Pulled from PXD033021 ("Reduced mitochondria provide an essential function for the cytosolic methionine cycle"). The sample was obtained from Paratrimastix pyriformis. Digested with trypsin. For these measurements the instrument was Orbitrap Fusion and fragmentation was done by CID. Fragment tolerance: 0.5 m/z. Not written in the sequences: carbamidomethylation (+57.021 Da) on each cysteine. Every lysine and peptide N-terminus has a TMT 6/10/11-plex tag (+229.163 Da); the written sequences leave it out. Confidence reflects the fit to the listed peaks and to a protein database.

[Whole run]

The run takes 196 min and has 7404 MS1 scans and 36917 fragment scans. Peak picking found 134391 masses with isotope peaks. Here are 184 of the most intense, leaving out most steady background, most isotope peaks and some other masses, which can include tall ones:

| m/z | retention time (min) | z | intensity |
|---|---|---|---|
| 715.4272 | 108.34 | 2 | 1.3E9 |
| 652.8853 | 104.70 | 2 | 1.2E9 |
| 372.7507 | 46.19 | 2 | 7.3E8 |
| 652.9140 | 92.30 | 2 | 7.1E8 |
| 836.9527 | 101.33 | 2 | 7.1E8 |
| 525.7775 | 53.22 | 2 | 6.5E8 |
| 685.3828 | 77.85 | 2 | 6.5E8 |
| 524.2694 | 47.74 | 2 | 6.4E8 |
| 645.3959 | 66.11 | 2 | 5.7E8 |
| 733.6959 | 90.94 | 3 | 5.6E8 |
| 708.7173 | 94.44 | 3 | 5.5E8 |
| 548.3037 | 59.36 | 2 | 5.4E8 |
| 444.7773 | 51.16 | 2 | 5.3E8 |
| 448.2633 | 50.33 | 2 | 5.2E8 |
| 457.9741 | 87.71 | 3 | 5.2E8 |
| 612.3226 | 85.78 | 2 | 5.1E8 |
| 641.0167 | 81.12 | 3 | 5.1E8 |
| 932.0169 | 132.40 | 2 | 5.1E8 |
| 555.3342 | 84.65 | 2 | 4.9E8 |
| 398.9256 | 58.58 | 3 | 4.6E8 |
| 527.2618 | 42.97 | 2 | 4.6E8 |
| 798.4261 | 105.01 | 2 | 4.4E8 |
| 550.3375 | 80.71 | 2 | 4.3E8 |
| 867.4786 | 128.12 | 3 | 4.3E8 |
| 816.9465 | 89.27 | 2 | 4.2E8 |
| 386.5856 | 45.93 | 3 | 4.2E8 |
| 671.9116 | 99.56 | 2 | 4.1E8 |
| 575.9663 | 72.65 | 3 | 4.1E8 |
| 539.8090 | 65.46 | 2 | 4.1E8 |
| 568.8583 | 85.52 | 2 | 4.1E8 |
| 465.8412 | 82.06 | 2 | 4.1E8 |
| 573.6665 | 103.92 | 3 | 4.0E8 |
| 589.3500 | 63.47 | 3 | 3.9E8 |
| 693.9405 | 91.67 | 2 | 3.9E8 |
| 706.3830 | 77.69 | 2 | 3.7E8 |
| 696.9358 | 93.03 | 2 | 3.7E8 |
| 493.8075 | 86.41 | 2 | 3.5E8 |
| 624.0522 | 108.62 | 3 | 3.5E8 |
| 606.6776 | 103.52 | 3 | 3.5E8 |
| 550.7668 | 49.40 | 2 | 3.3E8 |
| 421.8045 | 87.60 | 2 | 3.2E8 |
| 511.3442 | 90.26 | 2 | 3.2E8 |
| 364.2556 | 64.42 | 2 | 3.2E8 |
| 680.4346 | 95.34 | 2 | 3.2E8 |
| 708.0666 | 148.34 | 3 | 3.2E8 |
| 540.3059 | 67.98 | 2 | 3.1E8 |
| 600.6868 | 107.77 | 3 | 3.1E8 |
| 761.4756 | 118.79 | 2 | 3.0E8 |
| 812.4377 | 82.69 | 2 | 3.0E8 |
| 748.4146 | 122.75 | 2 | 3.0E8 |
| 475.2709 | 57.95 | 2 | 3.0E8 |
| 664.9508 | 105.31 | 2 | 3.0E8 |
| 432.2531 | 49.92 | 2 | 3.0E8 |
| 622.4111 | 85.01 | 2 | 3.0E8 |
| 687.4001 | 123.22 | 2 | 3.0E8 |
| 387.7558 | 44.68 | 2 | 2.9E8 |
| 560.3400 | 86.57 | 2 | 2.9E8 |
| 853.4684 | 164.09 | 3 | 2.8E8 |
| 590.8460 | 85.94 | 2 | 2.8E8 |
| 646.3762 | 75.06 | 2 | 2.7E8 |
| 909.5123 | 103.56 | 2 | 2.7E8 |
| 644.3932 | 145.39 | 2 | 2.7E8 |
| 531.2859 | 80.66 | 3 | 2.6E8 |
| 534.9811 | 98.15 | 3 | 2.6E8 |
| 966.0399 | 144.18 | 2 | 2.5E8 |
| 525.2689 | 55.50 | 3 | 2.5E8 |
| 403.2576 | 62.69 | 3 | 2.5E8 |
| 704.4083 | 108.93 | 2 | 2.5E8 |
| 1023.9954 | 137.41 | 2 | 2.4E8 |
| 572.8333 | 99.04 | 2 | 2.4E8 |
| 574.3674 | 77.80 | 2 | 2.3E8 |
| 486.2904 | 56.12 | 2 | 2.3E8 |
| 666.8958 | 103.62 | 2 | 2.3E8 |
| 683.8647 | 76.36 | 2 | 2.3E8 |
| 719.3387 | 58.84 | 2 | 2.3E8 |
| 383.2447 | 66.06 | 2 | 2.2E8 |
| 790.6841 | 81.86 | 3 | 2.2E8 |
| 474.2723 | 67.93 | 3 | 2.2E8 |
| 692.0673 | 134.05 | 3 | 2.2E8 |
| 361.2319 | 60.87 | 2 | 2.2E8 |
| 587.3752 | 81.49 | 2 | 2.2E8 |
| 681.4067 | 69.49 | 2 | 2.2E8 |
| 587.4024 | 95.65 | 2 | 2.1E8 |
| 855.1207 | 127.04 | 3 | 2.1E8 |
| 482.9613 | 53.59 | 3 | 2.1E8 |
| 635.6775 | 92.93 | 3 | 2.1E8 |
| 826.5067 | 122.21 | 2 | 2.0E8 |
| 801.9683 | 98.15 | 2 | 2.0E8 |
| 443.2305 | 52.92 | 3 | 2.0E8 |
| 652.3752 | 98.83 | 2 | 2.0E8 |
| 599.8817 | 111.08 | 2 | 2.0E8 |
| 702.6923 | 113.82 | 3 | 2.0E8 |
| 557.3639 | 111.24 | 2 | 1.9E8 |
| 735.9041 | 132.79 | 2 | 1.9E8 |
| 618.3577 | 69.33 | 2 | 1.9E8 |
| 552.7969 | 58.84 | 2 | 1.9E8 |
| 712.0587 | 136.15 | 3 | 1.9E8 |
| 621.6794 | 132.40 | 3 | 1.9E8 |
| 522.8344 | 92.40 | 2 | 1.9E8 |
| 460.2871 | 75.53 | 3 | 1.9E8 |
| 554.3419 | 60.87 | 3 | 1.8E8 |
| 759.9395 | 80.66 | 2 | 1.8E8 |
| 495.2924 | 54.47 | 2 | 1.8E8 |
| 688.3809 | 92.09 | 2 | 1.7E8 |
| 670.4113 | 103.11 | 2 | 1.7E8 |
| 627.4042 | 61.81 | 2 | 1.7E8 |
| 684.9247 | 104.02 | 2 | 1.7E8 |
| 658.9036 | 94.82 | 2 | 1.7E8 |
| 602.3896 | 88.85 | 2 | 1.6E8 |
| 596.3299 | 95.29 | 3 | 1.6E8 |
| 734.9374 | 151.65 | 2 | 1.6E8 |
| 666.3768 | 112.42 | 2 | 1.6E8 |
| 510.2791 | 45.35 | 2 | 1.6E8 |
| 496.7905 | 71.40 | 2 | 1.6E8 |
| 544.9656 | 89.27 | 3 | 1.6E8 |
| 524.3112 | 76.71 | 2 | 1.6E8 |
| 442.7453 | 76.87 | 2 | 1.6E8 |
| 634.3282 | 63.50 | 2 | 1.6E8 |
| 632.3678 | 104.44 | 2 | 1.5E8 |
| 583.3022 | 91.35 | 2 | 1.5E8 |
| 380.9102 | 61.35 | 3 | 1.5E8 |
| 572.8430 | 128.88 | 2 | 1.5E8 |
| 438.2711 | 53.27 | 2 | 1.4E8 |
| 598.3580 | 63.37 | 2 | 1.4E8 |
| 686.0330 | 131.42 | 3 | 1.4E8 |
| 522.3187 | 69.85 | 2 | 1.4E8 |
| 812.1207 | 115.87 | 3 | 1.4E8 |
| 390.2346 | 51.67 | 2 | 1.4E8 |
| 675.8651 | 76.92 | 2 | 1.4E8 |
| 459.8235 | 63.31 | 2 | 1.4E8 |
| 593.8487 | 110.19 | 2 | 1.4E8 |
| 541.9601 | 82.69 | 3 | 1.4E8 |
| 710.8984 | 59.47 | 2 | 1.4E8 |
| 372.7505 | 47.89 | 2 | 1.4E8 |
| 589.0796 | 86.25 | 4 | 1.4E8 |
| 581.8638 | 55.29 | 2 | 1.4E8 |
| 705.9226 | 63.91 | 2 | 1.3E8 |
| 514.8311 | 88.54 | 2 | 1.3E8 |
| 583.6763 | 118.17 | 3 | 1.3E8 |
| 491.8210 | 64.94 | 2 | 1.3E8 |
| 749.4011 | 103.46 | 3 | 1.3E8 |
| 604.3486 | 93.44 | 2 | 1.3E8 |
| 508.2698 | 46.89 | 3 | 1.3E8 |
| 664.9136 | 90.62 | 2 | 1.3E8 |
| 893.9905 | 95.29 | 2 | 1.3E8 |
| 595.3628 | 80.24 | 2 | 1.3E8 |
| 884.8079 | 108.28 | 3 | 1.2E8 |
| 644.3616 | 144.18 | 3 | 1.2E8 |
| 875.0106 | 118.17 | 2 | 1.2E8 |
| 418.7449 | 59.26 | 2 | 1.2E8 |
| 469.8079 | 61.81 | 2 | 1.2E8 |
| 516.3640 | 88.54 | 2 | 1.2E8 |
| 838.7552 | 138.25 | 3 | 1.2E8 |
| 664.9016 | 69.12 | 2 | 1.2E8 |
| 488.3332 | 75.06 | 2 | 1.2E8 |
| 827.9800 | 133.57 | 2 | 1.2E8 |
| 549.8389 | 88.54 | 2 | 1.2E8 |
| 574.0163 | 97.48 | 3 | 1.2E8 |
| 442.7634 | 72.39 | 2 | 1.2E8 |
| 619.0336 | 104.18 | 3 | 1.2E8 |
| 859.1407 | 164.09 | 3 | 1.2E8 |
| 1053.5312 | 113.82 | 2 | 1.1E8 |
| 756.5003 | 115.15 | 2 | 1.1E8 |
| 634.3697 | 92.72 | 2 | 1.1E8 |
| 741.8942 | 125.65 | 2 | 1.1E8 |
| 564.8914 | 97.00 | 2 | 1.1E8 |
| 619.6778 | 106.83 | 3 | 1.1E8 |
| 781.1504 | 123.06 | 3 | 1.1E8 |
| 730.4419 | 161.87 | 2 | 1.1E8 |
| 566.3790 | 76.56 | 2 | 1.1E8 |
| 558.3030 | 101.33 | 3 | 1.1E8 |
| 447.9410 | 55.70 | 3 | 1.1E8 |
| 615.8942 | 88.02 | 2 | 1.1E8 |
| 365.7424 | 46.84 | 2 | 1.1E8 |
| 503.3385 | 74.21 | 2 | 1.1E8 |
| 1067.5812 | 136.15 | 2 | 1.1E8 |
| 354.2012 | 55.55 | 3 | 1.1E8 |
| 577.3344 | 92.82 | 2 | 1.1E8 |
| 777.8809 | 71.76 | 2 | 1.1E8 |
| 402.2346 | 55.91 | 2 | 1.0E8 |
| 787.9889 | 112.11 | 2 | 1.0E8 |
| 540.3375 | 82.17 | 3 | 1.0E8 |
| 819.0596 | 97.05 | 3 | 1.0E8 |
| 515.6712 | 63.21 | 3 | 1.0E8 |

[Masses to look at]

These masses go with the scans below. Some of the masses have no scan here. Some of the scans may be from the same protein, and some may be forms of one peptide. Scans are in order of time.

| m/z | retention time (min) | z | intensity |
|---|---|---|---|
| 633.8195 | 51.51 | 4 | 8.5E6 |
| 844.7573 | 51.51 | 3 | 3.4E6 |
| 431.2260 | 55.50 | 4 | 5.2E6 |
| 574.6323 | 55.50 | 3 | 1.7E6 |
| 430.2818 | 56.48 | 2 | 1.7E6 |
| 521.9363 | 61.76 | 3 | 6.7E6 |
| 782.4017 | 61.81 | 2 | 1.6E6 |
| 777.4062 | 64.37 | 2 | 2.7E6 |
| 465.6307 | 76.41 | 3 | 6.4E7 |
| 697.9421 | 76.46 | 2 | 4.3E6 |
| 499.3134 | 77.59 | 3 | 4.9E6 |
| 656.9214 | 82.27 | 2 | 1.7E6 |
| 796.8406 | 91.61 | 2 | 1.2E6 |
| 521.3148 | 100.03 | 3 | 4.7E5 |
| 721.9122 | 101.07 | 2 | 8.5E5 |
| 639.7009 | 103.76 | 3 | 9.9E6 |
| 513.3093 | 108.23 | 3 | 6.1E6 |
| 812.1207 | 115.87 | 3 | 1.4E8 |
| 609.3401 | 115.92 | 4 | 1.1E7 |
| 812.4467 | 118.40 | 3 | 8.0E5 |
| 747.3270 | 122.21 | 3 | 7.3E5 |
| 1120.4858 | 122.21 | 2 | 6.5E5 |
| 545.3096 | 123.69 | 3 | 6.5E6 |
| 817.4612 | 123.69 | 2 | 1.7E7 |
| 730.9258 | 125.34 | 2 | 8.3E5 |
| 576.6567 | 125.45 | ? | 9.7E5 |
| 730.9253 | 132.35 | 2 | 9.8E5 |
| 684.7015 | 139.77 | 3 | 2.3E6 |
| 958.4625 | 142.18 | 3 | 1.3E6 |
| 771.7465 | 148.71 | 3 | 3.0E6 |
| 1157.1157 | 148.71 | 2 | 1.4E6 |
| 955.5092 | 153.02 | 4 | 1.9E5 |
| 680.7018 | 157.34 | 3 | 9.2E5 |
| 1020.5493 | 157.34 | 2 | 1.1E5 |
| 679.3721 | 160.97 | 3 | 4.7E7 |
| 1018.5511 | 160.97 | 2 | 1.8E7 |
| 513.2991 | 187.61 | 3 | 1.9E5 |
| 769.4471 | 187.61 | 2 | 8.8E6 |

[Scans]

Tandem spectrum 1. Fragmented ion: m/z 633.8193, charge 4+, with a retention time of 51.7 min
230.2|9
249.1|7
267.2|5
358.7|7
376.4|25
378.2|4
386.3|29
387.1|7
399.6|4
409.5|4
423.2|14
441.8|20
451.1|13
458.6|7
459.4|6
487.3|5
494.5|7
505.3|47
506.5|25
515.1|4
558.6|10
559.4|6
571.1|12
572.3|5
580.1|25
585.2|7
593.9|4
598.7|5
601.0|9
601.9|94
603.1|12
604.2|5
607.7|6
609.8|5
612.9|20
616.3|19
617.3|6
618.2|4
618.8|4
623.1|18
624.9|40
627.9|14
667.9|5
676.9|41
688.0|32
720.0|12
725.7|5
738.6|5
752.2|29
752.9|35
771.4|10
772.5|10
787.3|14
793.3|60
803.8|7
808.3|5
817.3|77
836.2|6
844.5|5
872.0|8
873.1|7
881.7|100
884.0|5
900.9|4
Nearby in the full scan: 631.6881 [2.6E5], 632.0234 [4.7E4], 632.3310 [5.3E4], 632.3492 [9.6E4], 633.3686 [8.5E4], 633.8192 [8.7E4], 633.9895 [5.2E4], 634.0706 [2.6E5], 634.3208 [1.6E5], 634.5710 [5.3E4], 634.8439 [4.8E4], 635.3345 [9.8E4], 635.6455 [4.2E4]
Top candidate: KEEAAEEEEEEHEEK, probability 0.99
Fragment matches: 376.4 [y1]; 386.3 [y4²⁺]; 423.2 [b3²⁺]; 451.1 [y5²⁺]; 487.3 [y2-H2O]; 505.3 [y2]; 580.1 [y7²⁺]; 616.3 [y3-H2O]; 623.1 [b7²⁺]; 676.9 [b13³⁺]; 688.0 [b8²⁺]; 720.0 [b14³⁺]; 752.2 [b9²⁺]; 771.4 [y4]; 817.3 [b10²⁺]; 844.5 [y12²⁺]; 881.7 [b11²⁺]

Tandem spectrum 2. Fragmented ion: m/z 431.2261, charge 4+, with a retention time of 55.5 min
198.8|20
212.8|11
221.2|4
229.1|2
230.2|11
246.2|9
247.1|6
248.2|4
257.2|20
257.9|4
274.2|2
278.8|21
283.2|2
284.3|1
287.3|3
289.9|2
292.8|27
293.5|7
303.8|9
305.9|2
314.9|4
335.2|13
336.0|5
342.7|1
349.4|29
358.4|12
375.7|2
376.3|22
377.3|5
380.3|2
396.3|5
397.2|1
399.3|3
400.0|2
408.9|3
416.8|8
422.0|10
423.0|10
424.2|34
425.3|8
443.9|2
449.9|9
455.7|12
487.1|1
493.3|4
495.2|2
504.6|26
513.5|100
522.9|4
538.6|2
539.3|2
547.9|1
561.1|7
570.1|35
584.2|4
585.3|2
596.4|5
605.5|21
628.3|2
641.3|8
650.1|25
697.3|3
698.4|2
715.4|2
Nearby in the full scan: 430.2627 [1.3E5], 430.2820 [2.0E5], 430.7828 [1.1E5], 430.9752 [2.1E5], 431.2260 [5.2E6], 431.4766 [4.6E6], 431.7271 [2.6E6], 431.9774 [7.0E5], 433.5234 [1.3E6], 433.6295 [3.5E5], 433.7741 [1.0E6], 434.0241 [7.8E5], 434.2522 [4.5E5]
Top candidate: GHCLYFSDHK, probability 0.99
Fragment matches: 212.8 [b2²⁺]; 257.2 [y2²⁺]; 287.3 [b1]; 292.8 [b3²⁺]; 349.4 [b4²⁺]; 358.4 [y4²⁺ or y1-H2O]; 376.3 [y1]; 377.3 [y1 isotope]; 396.3 [a2]; 422.0 [b5-H2O²⁺]; 424.2 [b2]; 425.3 [b2 isotope]; 449.9 [b9³⁺]; 504.6 [b6²⁺ or y6-H2O²⁺]; 513.5 [y2 or y6²⁺]; 570.1 [y7²⁺]; 605.5 [b8²⁺]; 650.1 [y8²⁺]; 715.4 [y4]

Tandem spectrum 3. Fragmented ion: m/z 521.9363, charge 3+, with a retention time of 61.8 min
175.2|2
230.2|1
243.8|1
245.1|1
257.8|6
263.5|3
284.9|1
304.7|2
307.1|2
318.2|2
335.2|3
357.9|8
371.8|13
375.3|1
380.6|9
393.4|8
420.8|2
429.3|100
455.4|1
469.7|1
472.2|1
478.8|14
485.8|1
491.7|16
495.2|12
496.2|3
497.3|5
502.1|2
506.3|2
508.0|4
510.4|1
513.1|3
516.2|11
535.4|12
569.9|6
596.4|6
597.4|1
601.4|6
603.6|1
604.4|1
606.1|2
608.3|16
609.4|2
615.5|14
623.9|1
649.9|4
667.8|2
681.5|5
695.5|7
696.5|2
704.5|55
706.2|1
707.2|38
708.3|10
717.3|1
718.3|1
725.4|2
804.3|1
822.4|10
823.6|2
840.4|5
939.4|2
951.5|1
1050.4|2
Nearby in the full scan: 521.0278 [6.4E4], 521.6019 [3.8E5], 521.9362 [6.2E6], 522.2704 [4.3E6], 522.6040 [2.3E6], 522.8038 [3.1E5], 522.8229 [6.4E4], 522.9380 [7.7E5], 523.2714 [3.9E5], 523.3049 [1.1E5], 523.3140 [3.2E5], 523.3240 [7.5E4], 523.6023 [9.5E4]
Top candidate: QRVEDVLCCR, probability 0.99
Fragment matches: 175.2 [y1]; 257.8 [b2²⁺]; 318.2 [y2-NH3]; 335.2 [y2]; 371.8 [b4²⁺]; 429.3 [b5²⁺]; 478.8 [b6²⁺]; 495.2 [y3]; 496.2 [y3 isotope]; 497.3 [b2-NH3]; 516.2 [precursor-H2O³⁺]; 535.4 [b7²⁺]; 596.4 [b3-NH3]; 597.4 [b3-NH3 isotope]; 608.3 [y4]; 609.4 [y4 isotope]; 615.5 [b8²⁺]; 695.5 [b9²⁺]; 707.2 [y5]; 708.3 [y5 isotope]; 822.4 [y6]; 823.6 [y6 isotope]; 840.4 [b5-NH3]

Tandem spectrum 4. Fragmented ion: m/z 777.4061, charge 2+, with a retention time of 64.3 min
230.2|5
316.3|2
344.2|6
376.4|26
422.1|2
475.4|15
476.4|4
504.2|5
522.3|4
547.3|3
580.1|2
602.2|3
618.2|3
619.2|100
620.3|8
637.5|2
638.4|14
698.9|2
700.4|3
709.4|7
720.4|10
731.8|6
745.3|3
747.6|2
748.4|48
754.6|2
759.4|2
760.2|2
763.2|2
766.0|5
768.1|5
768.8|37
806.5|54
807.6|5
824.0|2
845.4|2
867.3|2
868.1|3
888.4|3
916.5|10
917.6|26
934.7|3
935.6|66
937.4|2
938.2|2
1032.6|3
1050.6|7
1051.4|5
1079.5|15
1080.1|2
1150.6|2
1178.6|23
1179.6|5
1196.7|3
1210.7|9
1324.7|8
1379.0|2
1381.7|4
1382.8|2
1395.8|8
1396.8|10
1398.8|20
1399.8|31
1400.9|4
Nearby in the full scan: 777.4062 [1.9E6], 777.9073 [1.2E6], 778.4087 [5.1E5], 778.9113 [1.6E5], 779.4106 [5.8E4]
Top candidate: NCDEPAYVK, probability 0.99
Fragment matches: 316.3 [a1]; 344.2 [b1]; 376.4 [y1]; 475.4 [y2]; 504.2 [b2]; 602.2 [b3-NH3]; 619.2 [b3]; 620.3 [b3 isotope]; 638.4 [y3]; 709.4 [y4]; 720.4 [a4]; 748.4 [b4]; 768.8 [precursor-H2O²⁺]; 806.5 [y5]; 807.6 [y5 isotope]; 845.4 [b5]; 888.4 [a6]; 916.5 [b6]; 917.6 [y6-H2O]; 935.6 [y6]; 1032.6 [y7-H2O]; 1050.6 [y7]; 1051.4 [y7 isotope]; 1079.5 [b7]; 1150.6 [a8]; 1178.6 [b8]; 1179.6 [b8 isotope]; 1210.7 [y8]

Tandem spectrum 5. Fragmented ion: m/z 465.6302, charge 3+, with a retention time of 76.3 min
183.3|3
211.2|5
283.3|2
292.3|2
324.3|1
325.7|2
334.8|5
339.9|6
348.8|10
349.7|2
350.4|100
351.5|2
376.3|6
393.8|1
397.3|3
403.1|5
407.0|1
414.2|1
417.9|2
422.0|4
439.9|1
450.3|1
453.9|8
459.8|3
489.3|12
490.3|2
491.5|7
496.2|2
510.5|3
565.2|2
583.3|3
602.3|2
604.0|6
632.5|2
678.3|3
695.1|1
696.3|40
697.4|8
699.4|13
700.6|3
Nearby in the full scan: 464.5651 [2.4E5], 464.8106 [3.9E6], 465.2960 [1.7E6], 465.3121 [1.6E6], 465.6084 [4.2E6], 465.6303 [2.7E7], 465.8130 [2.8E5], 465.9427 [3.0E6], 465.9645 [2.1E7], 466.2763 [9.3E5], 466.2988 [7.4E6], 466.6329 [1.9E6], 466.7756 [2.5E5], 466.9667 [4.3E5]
Top candidate: EHSIPLIK, probability 0.99
Fragment matches: 292.3 [b3²⁺]; 348.8 [b4²⁺]; 350.4 [y4²⁺]; 376.3 [y1]; 397.3 [b5²⁺]; 453.9 [b6²⁺]; 489.3 [y2]; 490.3 [y2 isotope]; 583.3 [b3]; 602.3 [y3]; 696.3 [b4]; 697.4 [b4 isotope]; 699.4 [y4]; 700.6 [y4 isotope]

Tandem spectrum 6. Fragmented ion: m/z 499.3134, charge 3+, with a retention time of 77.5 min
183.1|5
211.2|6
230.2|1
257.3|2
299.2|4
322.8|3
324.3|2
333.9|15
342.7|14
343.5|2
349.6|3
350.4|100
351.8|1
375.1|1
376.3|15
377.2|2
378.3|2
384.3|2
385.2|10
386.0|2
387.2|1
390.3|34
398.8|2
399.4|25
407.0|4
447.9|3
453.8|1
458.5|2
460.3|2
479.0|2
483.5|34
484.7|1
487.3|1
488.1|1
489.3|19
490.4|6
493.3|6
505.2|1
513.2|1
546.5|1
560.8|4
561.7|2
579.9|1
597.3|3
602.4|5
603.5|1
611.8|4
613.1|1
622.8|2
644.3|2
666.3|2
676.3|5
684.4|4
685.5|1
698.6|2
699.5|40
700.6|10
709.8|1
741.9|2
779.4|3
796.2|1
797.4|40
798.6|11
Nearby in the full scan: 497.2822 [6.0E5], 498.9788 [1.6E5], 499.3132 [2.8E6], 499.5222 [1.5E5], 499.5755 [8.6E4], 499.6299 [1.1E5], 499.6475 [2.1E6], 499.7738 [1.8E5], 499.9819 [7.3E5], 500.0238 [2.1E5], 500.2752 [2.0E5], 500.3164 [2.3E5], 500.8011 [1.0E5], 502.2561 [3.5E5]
Against scan 5, this peptide measures about 101.05 Da heavier. Shared peaks include that scan's y1, y2, y3, y4 and y4²⁺. Moved by the same mass, divided by the ion's charge: that scan's b3 to 684.4 (b4 here), b3²⁺ to 342.7 (b4²⁺ here), b4 to 797.4 (b5 here), b4²⁺ to 399.4 (b5²⁺ here), b5²⁺ to 447.9 (b6²⁺ here).
Top candidate: TEHSIPLIK, probability 0.99
Fragment matches: 299.2 [b3²⁺]; 333.9 [b4-H2O²⁺]; 342.7 [b4²⁺]; 350.4 [y4²⁺]; 376.3 [y1]; 377.2 [y1 isotope]; 390.3 [b5-H2O²⁺]; 399.4 [b5²⁺]; 407.0 [y5²⁺]; 447.9 [b6²⁺]; 489.3 [y2]; 490.4 [y2 isotope]; 560.8 [b8²⁺]; 597.3 [b3]; 602.4 [y3]; 603.5 [y3 isotope]; 666.3 [b4-H2O]; 684.4 [b4]; 685.5 [b4 isotope]; 699.5 [y4]; 700.6 [y4 isotope]; 797.4 [b5]; 798.6 [b5 isotope]

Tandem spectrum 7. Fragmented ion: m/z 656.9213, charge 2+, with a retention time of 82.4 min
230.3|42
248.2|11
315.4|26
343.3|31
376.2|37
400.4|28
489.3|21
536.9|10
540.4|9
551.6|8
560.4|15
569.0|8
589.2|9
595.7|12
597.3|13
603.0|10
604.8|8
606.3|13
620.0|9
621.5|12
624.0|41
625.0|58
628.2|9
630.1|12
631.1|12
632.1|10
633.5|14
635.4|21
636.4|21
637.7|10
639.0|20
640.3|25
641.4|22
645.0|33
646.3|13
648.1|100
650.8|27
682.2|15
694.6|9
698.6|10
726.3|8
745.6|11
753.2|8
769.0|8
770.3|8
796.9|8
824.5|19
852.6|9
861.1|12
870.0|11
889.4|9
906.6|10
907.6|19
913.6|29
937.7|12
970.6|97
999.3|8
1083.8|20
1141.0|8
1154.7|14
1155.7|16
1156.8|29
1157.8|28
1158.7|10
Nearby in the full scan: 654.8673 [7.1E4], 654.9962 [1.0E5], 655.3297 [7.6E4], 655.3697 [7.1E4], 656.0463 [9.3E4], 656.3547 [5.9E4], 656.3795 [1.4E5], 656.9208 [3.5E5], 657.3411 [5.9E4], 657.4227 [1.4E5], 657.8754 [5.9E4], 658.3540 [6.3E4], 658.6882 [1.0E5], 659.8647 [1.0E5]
Top candidate: IGPANAALK, probability 0.99
Fragment matches: 343.3 [b1]; 376.2 [y1]; 400.4 [b2]; 489.3 [y2]; 540.4 [a4]; 560.4 [y3]; 648.1 [precursor-H2O²⁺]; 745.6 [y5]; 824.5 [b7]; 913.6 [y7]; 970.6 [y8]

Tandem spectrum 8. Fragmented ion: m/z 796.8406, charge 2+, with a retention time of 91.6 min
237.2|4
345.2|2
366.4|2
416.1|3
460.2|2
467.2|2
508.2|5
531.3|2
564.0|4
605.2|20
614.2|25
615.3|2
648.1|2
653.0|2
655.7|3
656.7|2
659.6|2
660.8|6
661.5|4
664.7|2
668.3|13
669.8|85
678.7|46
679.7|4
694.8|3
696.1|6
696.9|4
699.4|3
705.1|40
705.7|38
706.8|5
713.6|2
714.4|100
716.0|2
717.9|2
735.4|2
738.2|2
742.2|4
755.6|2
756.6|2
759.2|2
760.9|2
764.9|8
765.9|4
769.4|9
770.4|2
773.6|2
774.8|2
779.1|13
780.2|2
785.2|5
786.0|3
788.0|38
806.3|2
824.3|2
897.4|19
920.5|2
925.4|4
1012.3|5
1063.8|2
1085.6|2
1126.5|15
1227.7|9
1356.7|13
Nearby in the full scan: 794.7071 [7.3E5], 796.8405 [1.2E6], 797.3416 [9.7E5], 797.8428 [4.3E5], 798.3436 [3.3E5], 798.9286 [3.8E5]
Top candidate: DYCTQDNTEAF, probability 0.99
Fragment matches: 237.2 [y2]; 345.2 [b1]; 467.2 [y4]; 508.2 [b2]; 668.3 [b3]; 769.4 [b4]; 770.4 [b4 isotope]; 788.0 [precursor-H2O²⁺]; 806.3 [y7-H2O]; 897.4 [b5]; 925.4 [y8]; 1012.3 [b6]; 1126.5 [b7]; 1227.7 [b8]; 1356.7 [b9]

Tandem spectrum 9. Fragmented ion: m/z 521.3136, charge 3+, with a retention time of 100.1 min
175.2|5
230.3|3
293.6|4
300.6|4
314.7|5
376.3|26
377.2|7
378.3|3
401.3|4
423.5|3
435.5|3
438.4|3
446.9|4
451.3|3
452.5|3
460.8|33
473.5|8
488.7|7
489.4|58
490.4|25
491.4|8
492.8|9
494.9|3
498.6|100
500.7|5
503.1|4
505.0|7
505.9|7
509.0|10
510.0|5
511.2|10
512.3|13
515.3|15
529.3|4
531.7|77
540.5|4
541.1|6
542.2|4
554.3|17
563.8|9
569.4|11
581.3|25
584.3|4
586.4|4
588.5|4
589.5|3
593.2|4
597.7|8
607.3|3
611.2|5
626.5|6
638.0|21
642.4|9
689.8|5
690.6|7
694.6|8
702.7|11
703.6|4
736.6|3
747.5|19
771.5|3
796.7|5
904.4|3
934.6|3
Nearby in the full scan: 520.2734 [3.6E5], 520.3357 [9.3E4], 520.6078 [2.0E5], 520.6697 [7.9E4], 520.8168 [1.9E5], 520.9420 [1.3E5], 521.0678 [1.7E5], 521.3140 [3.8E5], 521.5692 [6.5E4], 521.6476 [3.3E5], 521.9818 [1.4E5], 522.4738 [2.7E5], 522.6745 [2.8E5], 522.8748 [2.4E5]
Top candidate: RLEYELQLLR, probability 0.98
Fragment matches: 175.2 [y1]; 401.3 [y3]; 460.8 [b5²⁺]; 511.2 [y4-H2O]; 512.3 [y4-NH3]; 515.3 [precursor-H2O³⁺]; 529.3 [y4]; 581.3 [b7²⁺]; 638.0 [b8²⁺]; 642.4 [y5]; 694.6 [b9²⁺]; 771.5 [y6]; 934.6 [y7]

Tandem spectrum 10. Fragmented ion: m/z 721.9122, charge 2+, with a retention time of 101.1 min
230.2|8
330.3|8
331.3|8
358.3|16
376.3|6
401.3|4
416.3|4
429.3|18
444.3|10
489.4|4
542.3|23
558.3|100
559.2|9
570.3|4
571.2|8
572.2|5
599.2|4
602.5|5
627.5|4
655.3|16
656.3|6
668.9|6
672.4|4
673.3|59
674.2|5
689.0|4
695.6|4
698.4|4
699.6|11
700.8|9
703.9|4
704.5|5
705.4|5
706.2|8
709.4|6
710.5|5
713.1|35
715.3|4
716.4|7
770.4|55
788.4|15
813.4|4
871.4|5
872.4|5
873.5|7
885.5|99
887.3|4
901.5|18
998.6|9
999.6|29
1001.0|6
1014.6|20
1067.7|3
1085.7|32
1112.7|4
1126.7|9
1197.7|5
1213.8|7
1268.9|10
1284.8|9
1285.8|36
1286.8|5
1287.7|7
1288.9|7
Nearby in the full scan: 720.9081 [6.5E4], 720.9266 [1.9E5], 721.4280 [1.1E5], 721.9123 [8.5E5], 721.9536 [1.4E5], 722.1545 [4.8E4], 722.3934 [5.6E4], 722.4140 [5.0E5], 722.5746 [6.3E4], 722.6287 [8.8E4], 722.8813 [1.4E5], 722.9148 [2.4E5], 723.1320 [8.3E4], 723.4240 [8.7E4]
Top candidate: QALLDDLQAAR, probability 0.99
Fragment matches: 330.3 [a1]; 358.3 [b1]; 401.3 [a2]; 429.3 [b2]; 542.3 [b3]; 558.3 [y5]; 559.2 [y5 isotope]; 627.5 [a4]; 655.3 [b4 or y6-H2O]; 673.3 [y6]; 674.2 [y6 isotope]; 713.1 [precursor-H2O²⁺]; 770.4 [b5]; 788.4 [y7]; 885.5 [b6]; 901.5 [y8]; 998.6 [b7]; 1014.6 [y9]; 1067.7 [y10-H2O]; 1085.7 [y10]; 1126.7 [b8]; 1197.7 [b9]; 1268.9 [b10]

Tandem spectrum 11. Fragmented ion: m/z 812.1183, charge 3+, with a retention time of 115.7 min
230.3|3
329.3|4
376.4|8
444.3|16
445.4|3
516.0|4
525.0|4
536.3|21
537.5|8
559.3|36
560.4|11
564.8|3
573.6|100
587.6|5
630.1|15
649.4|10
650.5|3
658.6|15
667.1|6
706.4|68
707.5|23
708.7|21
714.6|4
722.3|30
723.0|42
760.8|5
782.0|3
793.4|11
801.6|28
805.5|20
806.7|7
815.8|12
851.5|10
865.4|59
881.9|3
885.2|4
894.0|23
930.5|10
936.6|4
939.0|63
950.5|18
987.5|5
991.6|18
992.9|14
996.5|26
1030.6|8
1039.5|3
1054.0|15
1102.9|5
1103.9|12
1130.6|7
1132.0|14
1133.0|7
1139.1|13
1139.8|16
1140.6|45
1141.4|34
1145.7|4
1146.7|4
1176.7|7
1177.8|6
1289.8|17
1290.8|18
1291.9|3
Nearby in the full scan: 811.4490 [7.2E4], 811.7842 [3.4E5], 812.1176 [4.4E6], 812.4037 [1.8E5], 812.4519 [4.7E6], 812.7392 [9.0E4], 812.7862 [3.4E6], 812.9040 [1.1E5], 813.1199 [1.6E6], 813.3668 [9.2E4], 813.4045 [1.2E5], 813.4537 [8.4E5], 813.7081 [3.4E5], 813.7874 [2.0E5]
Top candidate: VDDNKDLGQWVGLCK, probability 0.99
Fragment matches: 329.3 [b1]; 376.4 [y1]; 444.3 [b2]; 445.4 [b2 isotope]; 516.0 [b5²⁺]; 536.3 [y2]; 537.5 [y2 isotope]; 559.3 [b3]; 573.6 [b6²⁺]; 630.1 [b7²⁺]; 649.4 [y3]; 650.5 [y3 isotope]; 658.6 [b8²⁺]; 706.4 [y4]; 707.5 [y4 isotope]; 722.3 [b9²⁺]; 805.5 [y5]; 806.7 [y5 isotope]; 815.8 [b10²⁺]; 865.4 [b11²⁺]; 894.0 [b12²⁺]; 939.0 [y12²⁺]; 950.5 [b13²⁺]; 991.6 [y6]; 996.5 [y13²⁺]; 1030.6 [b5]; 1054.0 [y14²⁺]; 1145.7 [b6]; 1146.7 [b6 isotope]; 1176.7 [y8]; 1177.8 [y8 isotope]; 1289.8 [y9]

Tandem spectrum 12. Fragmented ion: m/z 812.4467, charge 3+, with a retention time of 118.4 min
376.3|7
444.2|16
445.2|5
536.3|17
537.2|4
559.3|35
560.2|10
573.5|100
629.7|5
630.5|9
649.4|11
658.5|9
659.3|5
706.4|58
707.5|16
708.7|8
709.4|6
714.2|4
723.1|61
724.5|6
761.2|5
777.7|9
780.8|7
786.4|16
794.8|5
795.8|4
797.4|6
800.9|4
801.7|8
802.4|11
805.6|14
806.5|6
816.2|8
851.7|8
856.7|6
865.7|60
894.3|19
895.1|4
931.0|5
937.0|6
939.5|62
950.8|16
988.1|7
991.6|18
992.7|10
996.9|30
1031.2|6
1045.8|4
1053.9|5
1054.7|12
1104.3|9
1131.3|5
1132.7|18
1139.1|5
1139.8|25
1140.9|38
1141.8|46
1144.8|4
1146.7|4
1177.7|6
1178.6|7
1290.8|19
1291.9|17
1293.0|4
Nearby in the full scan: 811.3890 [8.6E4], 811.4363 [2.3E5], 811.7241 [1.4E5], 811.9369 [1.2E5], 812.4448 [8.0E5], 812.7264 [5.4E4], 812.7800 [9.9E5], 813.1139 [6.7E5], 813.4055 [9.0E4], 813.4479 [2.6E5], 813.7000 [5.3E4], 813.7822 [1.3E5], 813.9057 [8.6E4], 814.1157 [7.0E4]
Against scan 11, the neutral mass is about 0.99 Da heavier. Recurring here: scan 11's b13²⁺, y1, y2, y3, y4, y5, y6 and y13²⁺.
Top candidate: VDDNKDLGQ[Deamidated]WVGLCK, probability 0.95
Fragment matches: 376.3 [y1]; 444.2 [b2]; 445.2 [b2 isotope]; 536.3 [y2]; 537.2 [y2 isotope]; 559.3 [b3]; 560.2 [b3 isotope]; 573.5 [b6²⁺]; 649.4 [y3]; 658.5 [b8²⁺]; 706.4 [y4]; 707.5 [y4 isotope]; 723.1 [b9²⁺]; 805.6 [y5]; 806.5 [y5 isotope]; 816.2 [b10²⁺]; 865.7 [b11²⁺]; 894.3 [b12²⁺]; 939.5 [y12²⁺]; 950.8 [b13²⁺]; 991.6 [y6]; 992.7 [y6 isotope]; 996.9 [y13²⁺]; 1177.7 [y8]; 1290.8 [y9]; 1291.9 [y9 isotope]

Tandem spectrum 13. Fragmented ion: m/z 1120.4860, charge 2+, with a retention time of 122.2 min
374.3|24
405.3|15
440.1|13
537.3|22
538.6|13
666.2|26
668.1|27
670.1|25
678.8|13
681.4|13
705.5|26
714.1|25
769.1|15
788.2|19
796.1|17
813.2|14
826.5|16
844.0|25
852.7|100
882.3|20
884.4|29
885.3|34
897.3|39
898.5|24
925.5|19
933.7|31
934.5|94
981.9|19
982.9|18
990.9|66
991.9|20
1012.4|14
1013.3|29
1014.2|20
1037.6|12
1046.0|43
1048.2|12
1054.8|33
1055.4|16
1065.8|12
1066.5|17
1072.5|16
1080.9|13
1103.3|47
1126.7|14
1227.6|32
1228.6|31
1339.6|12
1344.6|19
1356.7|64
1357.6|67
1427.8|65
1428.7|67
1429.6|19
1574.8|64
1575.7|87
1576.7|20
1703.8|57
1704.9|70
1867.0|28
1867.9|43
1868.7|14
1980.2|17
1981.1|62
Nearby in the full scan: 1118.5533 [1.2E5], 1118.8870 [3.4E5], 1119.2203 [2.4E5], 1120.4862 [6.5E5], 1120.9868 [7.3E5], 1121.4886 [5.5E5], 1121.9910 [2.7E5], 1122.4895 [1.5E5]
Against scan 8, the neutral mass is about 647.29 Da heavier. Recurring here: that scan's b5, b6, b7, b8 and b9. Moved by the same mass: that scan's y2 to 884.4 (y7 here).
Top candidate: DYCTQDNTEAFEYLQN, probability 0.99
Fragment matches: 374.3 [y3]; 537.3 [y4]; 666.2 [y5]; 813.2 [y6]; 884.4 [y7]; 897.3 [b5]; 898.5 [b5 isotope]; 1012.4 [b6]; 1013.3 [y8]; 1014.2 [y8 isotope]; 1126.7 [b7]; 1227.6 [b8]; 1339.6 [b9-NH3]; 1356.7 [b9]; 1357.6 [b9 isotope]; 1427.8 [b10]; 1428.7 [b10 isotope]; 1574.8 [b11]; 1703.8 [b12]; 1704.9 [b12 isotope]; 1867.0 [b13]; 1980.2 [b14]

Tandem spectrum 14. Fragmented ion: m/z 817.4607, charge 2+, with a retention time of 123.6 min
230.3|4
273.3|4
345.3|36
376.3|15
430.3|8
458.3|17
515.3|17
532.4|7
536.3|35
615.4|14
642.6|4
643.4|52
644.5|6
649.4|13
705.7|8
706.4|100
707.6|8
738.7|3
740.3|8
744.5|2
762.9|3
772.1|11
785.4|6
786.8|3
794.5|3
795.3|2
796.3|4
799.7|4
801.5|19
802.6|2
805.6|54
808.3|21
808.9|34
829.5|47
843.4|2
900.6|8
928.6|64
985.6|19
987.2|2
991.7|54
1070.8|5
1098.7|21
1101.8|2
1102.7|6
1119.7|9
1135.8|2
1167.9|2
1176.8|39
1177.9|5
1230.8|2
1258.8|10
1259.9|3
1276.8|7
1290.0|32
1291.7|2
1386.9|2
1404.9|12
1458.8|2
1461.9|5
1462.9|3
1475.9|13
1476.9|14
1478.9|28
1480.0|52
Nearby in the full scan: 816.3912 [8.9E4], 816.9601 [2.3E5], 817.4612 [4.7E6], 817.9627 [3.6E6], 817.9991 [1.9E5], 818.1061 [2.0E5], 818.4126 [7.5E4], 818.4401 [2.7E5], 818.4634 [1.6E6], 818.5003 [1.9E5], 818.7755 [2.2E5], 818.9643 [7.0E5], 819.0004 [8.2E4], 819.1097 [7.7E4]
Compared with scan 11, this peptide measures about 800.43 Da lighter. Recurring here: scan 11's y1, y2, y3, y4, y5, y6, y8 and y9. Moved by the same mass: scan 11's b6 to 345.3 (b1 here).
Top candidate: DLGQWVGLCK, probability 0.99
Fragment matches: 345.3 [b1]; 376.3 [y1]; 430.3 [a2]; 458.3 [b2]; 515.3 [b3]; 536.3 [y2]; 615.4 [a4]; 643.4 [b4]; 644.5 [b4 isotope]; 649.4 [y3]; 706.4 [y4]; 801.5 [a5]; 805.6 [y5]; 808.9 [precursor-H2O²⁺]; 829.5 [b5]; 900.6 [a6]; 928.6 [b6]; 985.6 [b7]; 991.7 [y6]; 1070.8 [a8]; 1098.7 [b8]; 1101.8 [y7-H2O]; 1102.7 [y7-NH3]; 1119.7 [y7]; 1176.8 [y8]; 1177.9 [y8 isotope]; 1230.8 [a9]; 1258.8 [b9]; 1259.9 [b9 isotope]; 1290.0 [y9]

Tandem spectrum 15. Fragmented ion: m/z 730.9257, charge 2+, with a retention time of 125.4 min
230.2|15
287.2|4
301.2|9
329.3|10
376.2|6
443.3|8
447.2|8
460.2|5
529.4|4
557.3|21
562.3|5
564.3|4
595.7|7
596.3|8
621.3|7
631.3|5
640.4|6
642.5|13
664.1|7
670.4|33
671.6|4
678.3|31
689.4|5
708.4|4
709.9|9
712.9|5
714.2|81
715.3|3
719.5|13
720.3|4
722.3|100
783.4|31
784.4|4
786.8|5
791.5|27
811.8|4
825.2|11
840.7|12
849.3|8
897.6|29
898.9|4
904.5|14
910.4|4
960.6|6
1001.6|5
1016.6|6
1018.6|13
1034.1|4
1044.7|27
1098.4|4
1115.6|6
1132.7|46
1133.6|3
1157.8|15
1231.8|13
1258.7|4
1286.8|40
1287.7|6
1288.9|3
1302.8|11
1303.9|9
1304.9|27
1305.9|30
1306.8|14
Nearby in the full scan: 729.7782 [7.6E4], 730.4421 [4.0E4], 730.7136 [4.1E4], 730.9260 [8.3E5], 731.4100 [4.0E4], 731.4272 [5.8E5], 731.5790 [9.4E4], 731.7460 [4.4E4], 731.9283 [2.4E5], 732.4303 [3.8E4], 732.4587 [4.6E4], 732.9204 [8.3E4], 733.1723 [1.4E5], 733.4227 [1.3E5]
Top candidate: VNNLLGGFIQ[Deamidated]R, probability 0.99
Fragment matches: 287.2 [y2-NH3]; 301.2 [a1]; 329.3 [b1]; 443.3 [b2]; 529.4 [a3]; 557.3 [b3]; 564.3 [y4]; 621.3 [y5]; 642.5 [a4]; 670.4 [b4]; 678.3 [y6]; 722.3 [precursor-H2O²⁺]; 783.4 [b5]; 784.4 [b5 isotope]; 791.5 [y7]; 840.7 [b6]; 897.6 [b7]; 904.5 [y8]; 1001.6 [y9-NH3]; 1016.6 [a8]; 1018.6 [y9]; 1044.7 [b8]; 1115.6 [y10-NH3]; 1132.7 [y10]; 1133.6 [y10 isotope]; 1157.8 [b9]; 1258.7 [a10]; 1286.8 [b10]; 1287.7 [b10 isotope]

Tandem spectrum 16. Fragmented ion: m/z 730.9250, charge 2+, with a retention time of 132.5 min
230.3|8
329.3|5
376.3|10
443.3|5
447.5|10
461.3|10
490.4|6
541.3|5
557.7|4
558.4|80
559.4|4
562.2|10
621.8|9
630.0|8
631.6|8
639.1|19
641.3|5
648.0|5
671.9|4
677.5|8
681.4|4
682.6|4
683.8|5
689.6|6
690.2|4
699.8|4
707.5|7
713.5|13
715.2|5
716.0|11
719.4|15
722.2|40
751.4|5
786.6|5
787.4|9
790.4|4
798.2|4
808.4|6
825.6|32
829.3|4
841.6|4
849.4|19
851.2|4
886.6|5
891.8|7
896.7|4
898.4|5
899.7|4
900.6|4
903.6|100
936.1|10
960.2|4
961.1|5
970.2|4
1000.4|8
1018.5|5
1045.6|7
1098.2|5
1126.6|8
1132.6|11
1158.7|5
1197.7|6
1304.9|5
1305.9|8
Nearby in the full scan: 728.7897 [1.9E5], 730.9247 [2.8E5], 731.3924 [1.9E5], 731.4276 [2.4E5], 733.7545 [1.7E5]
Same precursor as scan 15, but 7 min later. A modification may sit on another residue here, which would move the fragments between the two sites. Recurring here: that scan's b1, b2, y9 and y10.
Top candidate: VNN[Deamidated]LLGGFIQR, probability 0.99
Fragment matches: 329.3 [b1]; 443.3 [b2]; 541.3 [b3-NH3]; 558.4 [b3]; 559.4 [b3 isotope]; 677.5 [y6]; 722.2 [precursor-H2O²⁺]; 790.4 [y7]; 841.6 [b6]; 886.6 [y8-NH3]; 903.6 [y8]; 1018.5 [y9]; 1045.6 [b8]; 1132.6 [y10]; 1158.7 [b9]

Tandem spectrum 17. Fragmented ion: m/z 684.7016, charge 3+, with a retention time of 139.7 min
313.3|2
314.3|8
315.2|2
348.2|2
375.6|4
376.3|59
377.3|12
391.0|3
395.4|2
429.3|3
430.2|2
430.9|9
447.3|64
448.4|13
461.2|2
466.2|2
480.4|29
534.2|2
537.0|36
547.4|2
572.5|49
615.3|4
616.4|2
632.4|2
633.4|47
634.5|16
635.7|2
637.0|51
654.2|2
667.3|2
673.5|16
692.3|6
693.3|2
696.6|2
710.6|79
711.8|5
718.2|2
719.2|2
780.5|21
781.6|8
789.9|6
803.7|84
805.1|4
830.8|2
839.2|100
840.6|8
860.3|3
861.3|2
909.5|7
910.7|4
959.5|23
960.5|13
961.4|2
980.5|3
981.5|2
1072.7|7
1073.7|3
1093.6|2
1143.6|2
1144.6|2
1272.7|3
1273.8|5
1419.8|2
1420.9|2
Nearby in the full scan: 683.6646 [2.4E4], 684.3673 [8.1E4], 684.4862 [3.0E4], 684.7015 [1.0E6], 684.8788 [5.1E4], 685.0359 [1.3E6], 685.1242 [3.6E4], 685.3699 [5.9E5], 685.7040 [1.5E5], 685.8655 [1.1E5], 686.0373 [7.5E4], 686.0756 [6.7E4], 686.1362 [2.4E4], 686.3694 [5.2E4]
Top candidate: EADM[Oxidation]PAVLAEFWAK, probability 0.99
Fragment matches: 376.3 [y1]; 377.3 [y1 isotope]; 429.3 [y2-H2O]; 430.9 [b6²⁺]; 447.3 [y2]; 448.4 [y2 isotope]; 480.4 [b7²⁺]; 537.0 [b8²⁺]; 572.5 [b9²⁺]; 615.3 [y3-H2O]; 633.4 [y3]; 634.5 [y3 isotope]; 637.0 [b10²⁺]; 692.3 [b4]; 693.3 [b4 isotope]; 710.6 [b11²⁺]; 780.5 [y4]; 781.6 [y4 isotope]; 803.7 [b12²⁺]; 839.2 [b13²⁺]; 860.3 [b6]; 909.5 [y5]; 910.7 [y5 isotope]; 959.5 [b7]; 960.5 [b7 isotope]; 980.5 [y6]; 1072.7 [b8]; 1073.7 [b8 isotope]; 1093.6 [y7]; 1143.6 [b9]; 1272.7 [b10]

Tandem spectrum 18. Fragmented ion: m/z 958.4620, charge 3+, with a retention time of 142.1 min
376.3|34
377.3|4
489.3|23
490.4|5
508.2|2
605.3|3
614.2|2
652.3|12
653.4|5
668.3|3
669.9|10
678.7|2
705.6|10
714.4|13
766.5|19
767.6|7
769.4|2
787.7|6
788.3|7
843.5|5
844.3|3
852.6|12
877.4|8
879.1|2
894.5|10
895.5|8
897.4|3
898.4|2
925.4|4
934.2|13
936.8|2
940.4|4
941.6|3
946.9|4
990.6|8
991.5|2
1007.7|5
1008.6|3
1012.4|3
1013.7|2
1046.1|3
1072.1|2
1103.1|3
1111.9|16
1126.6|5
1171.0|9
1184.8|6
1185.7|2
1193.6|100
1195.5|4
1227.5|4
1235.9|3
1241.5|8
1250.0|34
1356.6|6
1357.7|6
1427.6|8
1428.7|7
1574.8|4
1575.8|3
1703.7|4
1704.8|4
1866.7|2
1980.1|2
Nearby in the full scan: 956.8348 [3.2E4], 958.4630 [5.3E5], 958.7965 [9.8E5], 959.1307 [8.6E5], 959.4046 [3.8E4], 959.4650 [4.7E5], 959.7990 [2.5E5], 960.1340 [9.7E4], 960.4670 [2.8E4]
Compared with scan 13, this peptide measures about 633.41 Da heavier. Shared peaks include that scan's b6, b7, b8, b9, b10, b11, b12 and b13. Shifted by that mass: that scan's y3 to 1007.7 (y6 here), y4 to 1171.0 (y7 here).
Top candidate: DYCTQDNTEAFEYLQNYIK, probability 0.99
Fragment matches: 376.3 [y1]; 377.3 [y1 isotope]; 489.3 [y2]; 490.4 [y2 isotope]; 508.2 [b2]; 652.3 [y3]; 653.4 [y3 isotope]; 668.3 [b3]; 669.9 [b9-H2O²⁺]; 705.6 [b10-H2O²⁺]; 714.4 [b10²⁺]; 766.5 [y4]; 767.6 [y4 isotope]; 769.4 [b4]; 843.5 [b12-H2O²⁺]; 852.6 [b12²⁺]; 877.4 [y5-NH3]; 894.5 [y5]; 897.4 [b5]; 898.4 [b5 isotope]; 934.2 [b13²⁺]; 1007.7 [y6]; 1008.6 [y6 isotope]; 1012.4 [b6]; 1111.9 [b16²⁺]; 1126.6 [b7]; 1171.0 [y7]; 1227.5 [b8]; 1250.0 [b18²⁺]; 1356.6 [b9]; 1357.7 [b9 isotope]; 1427.6 [b10]; 1428.7 [b10 isotope]; 1574.8 [b11]; 1575.8 [b11 isotope]; 1703.7 [b12]; 1704.8 [b12 isotope]; 1866.7 [b13]

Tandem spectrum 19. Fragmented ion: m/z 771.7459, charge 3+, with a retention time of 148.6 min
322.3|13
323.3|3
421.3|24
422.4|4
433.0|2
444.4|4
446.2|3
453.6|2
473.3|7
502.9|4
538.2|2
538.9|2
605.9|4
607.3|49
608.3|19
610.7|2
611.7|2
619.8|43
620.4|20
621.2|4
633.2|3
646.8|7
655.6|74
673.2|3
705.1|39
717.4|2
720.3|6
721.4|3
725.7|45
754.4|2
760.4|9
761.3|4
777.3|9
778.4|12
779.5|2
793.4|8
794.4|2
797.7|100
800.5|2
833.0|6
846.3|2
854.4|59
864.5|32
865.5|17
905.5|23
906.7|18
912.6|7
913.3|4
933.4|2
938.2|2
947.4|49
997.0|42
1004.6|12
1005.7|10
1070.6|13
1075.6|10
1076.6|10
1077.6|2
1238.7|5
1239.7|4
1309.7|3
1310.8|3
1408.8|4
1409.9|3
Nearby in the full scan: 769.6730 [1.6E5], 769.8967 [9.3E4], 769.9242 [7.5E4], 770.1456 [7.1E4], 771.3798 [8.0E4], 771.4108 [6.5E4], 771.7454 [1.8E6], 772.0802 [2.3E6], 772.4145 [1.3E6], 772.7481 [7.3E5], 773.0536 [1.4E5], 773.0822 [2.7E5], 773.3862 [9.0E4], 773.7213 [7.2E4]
Top candidate: TIYGEAPNYAVQGLWVFR, probability 0.99
Fragment matches: 322.3 [y2]; 421.3 [y3]; 422.4 [y3 isotope]; 444.4 [b2]; 502.9 [y8²⁺]; 607.3 [y4]; 608.3 [y4 isotope]; 619.8 [y10²⁺ or b9²⁺]; 655.6 [b10²⁺]; 705.1 [b11²⁺]; 720.3 [y5]; 721.4 [y5 isotope]; 725.7 [y12²⁺]; 777.3 [y6]; 793.4 [b5]; 794.4 [b5 isotope]; 797.7 [b13²⁺]; 854.4 [y15²⁺ or b14²⁺]; 864.5 [b6]; 865.5 [b6 isotope]; 905.5 [y7]; 947.4 [b15²⁺]; 997.0 [b16²⁺]; 1004.6 [y8]; 1075.6 [b8 or y9]; 1309.7 [b10]; 1310.8 [b10 isotope]; 1408.8 [b11]; 1409.9 [b11 isotope]

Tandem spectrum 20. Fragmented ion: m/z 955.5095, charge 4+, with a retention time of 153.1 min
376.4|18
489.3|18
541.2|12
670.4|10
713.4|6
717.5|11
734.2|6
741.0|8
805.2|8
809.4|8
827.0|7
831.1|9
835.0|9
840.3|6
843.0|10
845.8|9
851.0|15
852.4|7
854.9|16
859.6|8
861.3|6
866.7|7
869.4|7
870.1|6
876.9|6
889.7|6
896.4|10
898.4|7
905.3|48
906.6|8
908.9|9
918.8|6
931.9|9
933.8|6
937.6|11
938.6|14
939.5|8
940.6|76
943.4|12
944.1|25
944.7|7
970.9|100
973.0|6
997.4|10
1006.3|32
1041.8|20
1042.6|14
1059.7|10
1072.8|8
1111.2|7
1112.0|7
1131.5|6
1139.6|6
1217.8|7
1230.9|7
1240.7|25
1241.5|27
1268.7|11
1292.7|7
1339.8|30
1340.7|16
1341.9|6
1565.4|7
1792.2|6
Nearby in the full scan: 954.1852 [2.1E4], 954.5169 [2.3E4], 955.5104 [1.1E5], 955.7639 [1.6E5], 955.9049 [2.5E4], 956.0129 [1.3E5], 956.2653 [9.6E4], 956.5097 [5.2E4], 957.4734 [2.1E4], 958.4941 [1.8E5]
Top candidate: ESAPVETPVEAPATEAAPAAPMNEVTALQEVLK, probability 0.90
Fragment matches: 376.4 [y1]; 489.3 [y2]; 670.4 [b11²⁺]; 713.4 [b5]; 717.5 [y4]; 851.0 [y13²⁺]; 905.3 [b16²⁺]; 940.6 [b17²⁺]; 943.4 [b7]; 970.9 [y16²⁺]; 1006.3 [y17²⁺]; 1041.8 [y18²⁺]; 1139.6 [b9]; 1240.7 [y22²⁺ or a10]; 1268.7 [b10]; 1339.8 [b11]; 1341.9 [y10-NH3]

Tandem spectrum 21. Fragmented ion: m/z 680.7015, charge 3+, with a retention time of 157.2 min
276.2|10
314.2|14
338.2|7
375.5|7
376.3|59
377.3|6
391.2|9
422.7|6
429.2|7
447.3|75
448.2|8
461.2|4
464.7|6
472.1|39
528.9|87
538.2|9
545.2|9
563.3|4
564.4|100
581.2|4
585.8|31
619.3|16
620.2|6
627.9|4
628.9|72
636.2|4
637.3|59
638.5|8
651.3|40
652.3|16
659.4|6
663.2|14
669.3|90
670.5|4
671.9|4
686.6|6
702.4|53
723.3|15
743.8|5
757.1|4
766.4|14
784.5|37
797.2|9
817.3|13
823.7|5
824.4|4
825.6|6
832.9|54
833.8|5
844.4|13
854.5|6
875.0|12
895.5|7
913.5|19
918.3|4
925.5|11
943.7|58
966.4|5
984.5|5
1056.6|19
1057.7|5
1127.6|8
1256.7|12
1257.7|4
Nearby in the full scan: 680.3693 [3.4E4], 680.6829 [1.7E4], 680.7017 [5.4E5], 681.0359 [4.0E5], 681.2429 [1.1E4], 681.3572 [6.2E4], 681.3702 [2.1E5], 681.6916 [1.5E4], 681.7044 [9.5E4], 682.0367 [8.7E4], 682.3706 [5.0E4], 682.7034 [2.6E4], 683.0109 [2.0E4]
Relative to scan 17, the neutral mass is about 12.00 Da lighter. Recurring here: scan 17's y1 and y2. Shifted by that mass, divided by the ion's charge: that scan's b13²⁺ to 832.9.
Top candidate: EADMPAVLAEFW[Trp->Kynurenin]AK, probability 0.90
Fragment matches: 376.3 [y1]; 377.3 [y1 isotope]; 447.3 [y2]; 448.2 [y2 isotope]; 472.1 [b7²⁺]; 528.9 [b8²⁺]; 545.2 [b3]; 564.4 [b9²⁺]; 619.3 [y3-H2O]; 620.2 [y3-H2O isotope]; 628.9 [b10²⁺]; 637.3 [y3]; 638.5 [y3 isotope]; 702.4 [b11²⁺]; 766.4 [y4-H2O]; 784.5 [y4]; 797.2 [y12-H2O²⁺ or b12²⁺]; 832.9 [b13²⁺]; 844.4 [b6]; 895.5 [y5-H2O]; 913.5 [y5]; 925.5 [b7-H2O]; 966.4 [y6-H2O]; 984.5 [y6]; 1056.6 [b8]; 1057.7 [b8 isotope]; 1127.6 [b9]; 1256.7 [b10]; 1257.7 [b10 isotope]

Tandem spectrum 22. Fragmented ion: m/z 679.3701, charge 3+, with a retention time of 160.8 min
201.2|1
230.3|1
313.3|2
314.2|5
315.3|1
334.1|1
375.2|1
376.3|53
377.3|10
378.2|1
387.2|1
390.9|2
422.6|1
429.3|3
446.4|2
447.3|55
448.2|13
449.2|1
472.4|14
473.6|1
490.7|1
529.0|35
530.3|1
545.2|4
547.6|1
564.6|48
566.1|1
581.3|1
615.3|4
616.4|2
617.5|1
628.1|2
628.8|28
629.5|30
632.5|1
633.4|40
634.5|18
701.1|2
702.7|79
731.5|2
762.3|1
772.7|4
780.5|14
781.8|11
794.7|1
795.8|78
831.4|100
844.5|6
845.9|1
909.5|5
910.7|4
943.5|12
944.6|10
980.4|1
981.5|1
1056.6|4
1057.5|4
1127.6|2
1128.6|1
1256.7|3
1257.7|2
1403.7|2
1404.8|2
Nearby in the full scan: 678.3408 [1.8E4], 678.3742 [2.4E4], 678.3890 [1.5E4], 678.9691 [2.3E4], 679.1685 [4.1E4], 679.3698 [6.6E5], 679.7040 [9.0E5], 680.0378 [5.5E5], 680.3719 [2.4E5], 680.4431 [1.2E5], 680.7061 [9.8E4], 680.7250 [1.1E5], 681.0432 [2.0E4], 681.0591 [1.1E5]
Against scan 21, the neutral mass is about 3.99 Da lighter. The peaks in common include scan 21's b8²⁺, b9, b9²⁺, b10, b10²⁺, b11²⁺, y1 and y2. Moved by the same mass, divided by the ion's charge: that scan's b13²⁺ to 831.4, y3 to 633.4, y4 to 780.5, y5 to 909.5.
Top candidate: EADMPAVLAEFWAK, probability 0.99
Fragment matches: 376.3 [y1]; 377.3 [y1 isotope]; 429.3 [y2-H2O]; 447.3 [y2]; 448.2 [y2 isotope]; 472.4 [b7²⁺]; 529.0 [b8²⁺]; 545.2 [b3]; 564.6 [b9²⁺]; 615.3 [y3-H2O]; 616.4 [y3-H2O isotope]; 628.8 [b10²⁺]; 633.4 [y3]; 634.5 [y3 isotope]; 702.7 [b11²⁺]; 780.5 [y4]; 795.8 [b12²⁺]; 831.4 [b13²⁺]; 844.5 [b6]; 909.5 [y5]; 943.5 [b7]; 1056.6 [b8]; 1127.6 [b9]; 1128.6 [b9 isotope]; 1256.7 [b10]; 1257.7 [b10 isotope]; 1403.7 [b11]; 1404.8 [b11 isotope]

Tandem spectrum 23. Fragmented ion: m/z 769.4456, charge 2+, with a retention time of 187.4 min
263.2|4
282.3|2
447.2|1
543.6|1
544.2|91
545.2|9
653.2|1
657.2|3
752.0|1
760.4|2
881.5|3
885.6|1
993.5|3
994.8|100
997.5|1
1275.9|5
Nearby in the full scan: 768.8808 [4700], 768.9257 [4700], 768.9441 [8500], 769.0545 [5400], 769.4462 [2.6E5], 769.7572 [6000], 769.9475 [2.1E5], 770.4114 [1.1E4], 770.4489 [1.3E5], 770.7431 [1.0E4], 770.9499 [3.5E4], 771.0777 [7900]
Top candidate: VNPLDLLPPSPF, probability 0.90
Fragment matches: 263.2 [y2]; 447.2 [y4]; 544.2 [y5]; 545.2 [y5 isotope]; 657.2 [y6]; 760.4 [precursor-H2O²⁺]; 881.5 [b6]; 994.8 [b7]; 1275.9 [b10]

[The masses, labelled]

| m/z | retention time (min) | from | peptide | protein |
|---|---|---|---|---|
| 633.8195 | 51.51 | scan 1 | KEEAAEEEEEEHEEK | DNA helicase (A0ABQ8ULA4) |
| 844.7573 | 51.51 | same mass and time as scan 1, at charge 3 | KEEAAEEEEEEHEEK | DNA helicase (A0ABQ8ULA4) |
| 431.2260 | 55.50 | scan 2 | GHCLYFSDHK | DNA helicase (A0ABQ8ULA4) |
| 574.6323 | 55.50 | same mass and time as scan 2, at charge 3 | GHCLYFSDHK | DNA helicase (A0ABQ8ULA4) |
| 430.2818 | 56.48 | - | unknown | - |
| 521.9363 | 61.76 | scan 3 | QRVEDVLCCR | DNA helicase (A0ABQ8ULA4) |
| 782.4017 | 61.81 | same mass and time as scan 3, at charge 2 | QRVEDVLCCR | DNA helicase (A0ABQ8ULA4) |
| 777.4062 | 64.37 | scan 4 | NCDEPAYVK | 40S ribosomal protein S12 (A0ABQ8UL29) |
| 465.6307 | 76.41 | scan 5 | EHSIPLIK | 40S ribosomal protein S12 (A0ABQ8UL29) |
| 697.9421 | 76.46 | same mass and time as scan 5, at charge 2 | EHSIPLIK | 40S ribosomal protein S12 (A0ABQ8UL29) |
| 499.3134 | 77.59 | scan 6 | TEHSIPLIK | 40S ribosomal protein S12 (A0ABQ8UL29) |
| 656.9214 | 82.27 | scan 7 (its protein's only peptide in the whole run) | IGPANAALK | Ankyrin repeat protein (A0ABQ8ULU4) (rests on one peptide) |
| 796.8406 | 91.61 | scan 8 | DYCTQDNTEAF | 40S ribosomal protein S12 (A0ABQ8UL29) |
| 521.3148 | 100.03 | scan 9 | RLEYELQLLR | WASH complex subunit CCDC53 (A0ABQ8UI49) |
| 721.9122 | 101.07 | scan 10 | QALLDDLQAAR | WASH complex subunit CCDC53 (A0ABQ8UI49) |
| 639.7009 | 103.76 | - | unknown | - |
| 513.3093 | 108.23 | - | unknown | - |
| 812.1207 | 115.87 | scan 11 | VDDNKDLGQWVGLCK | 40S ribosomal protein S12 (A0ABQ8UL29) |
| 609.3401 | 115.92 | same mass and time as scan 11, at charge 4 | VDDNKDLGQWVGLCK | 40S ribosomal protein S12 (A0ABQ8UL29) |
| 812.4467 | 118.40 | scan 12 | VDDNKDLGQ[Deamidated]WVGLCK | 40S ribosomal protein S12 (A0ABQ8UL29) |
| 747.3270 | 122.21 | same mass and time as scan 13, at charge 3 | DYCTQDNTEAFEYLQN | 40S ribosomal protein S12 (A0ABQ8UL29) |
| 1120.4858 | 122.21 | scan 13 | DYCTQDNTEAFEYLQN | 40S ribosomal protein S12 (A0ABQ8UL29) |
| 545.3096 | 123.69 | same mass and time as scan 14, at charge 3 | DLGQWVGLCK | 40S ribosomal protein S12 (A0ABQ8UL29) |
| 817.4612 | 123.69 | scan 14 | DLGQWVGLCK | 40S ribosomal protein S12 (A0ABQ8UL29) |
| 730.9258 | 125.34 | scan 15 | VNNLLGGFIQ[Deamidated]R | DNA helicase (A0ABQ8ULA4) |
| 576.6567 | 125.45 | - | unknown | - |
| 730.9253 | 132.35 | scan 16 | VNN[Deamidated]LLGGFIQR | DNA helicase (A0ABQ8ULA4) |
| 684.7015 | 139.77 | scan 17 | EADM[Oxidation]PAVLAEFWAK | DNA helicase (A0ABQ8ULA4) |
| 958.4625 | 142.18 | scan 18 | DYCTQDNTEAFEYLQNYIK | 40S ribosomal protein S12 (A0ABQ8UL29) |
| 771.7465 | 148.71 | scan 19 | TIYGEAPNYAVQGLWVFR | DNA helicase (A0ABQ8ULA4) |
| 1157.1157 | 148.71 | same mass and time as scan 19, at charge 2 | TIYGEAPNYAVQGLWVFR | DNA helicase (A0ABQ8ULA4) |
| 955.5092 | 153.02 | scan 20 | ESAPVETPVEAPATEAAPAAPMNEVTALQEVLK | 40S ribosomal protein S12 (A0ABQ8UL29) |
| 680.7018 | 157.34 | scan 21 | EADMPAVLAEFW[Trp->Kynurenin]AK | DNA helicase (A0ABQ8ULA4) |
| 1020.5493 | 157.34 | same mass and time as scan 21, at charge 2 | EADMPAVLAEFW[Trp->Kynurenin]AK | DNA helicase (A0ABQ8ULA4) |
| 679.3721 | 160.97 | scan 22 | EADMPAVLAEFWAK | DNA helicase (A0ABQ8ULA4) |
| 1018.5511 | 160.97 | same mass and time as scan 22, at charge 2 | EADMPAVLAEFWAK | DNA helicase (A0ABQ8ULA4) |
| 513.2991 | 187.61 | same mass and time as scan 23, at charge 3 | VNPLDLLPPSPF | DNA helicase (A0ABQ8ULA4) |
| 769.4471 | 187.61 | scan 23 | VNPLDLLPPSPF | DNA helicase (A0ABQ8ULA4) |

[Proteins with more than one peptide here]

- Scans 1, 2, 3, 15, 16, 17, 19, 21, 22 and 23: 7 peptides of DNA helicase (PAPYR_5678, A0ABQ8ULA4). These scans cover residues 1147-1161, 1164-1175, 1189-1202, 1210-1219, 1230-1240, 1253-1270 and 1301-1310 of its 1495 residues.
- Scans 4, 5, 6, 8, 11, 12, 13, 14, 18 and 20: 9 peptides of 40S ribosomal protein S12 (PAPYR_5805, A0ABQ8UL29). These scans cover residues 248-280, 312-320, 327-350 and 370-388 of its 393 residues.
- Scans 9 and 10: 2 peptides of WASH complex subunit CCDC53 (PAPYR_6348, A0ABQ8UI49). These scans cover residues 423-433 and 1216-1225 of its 1883 residues.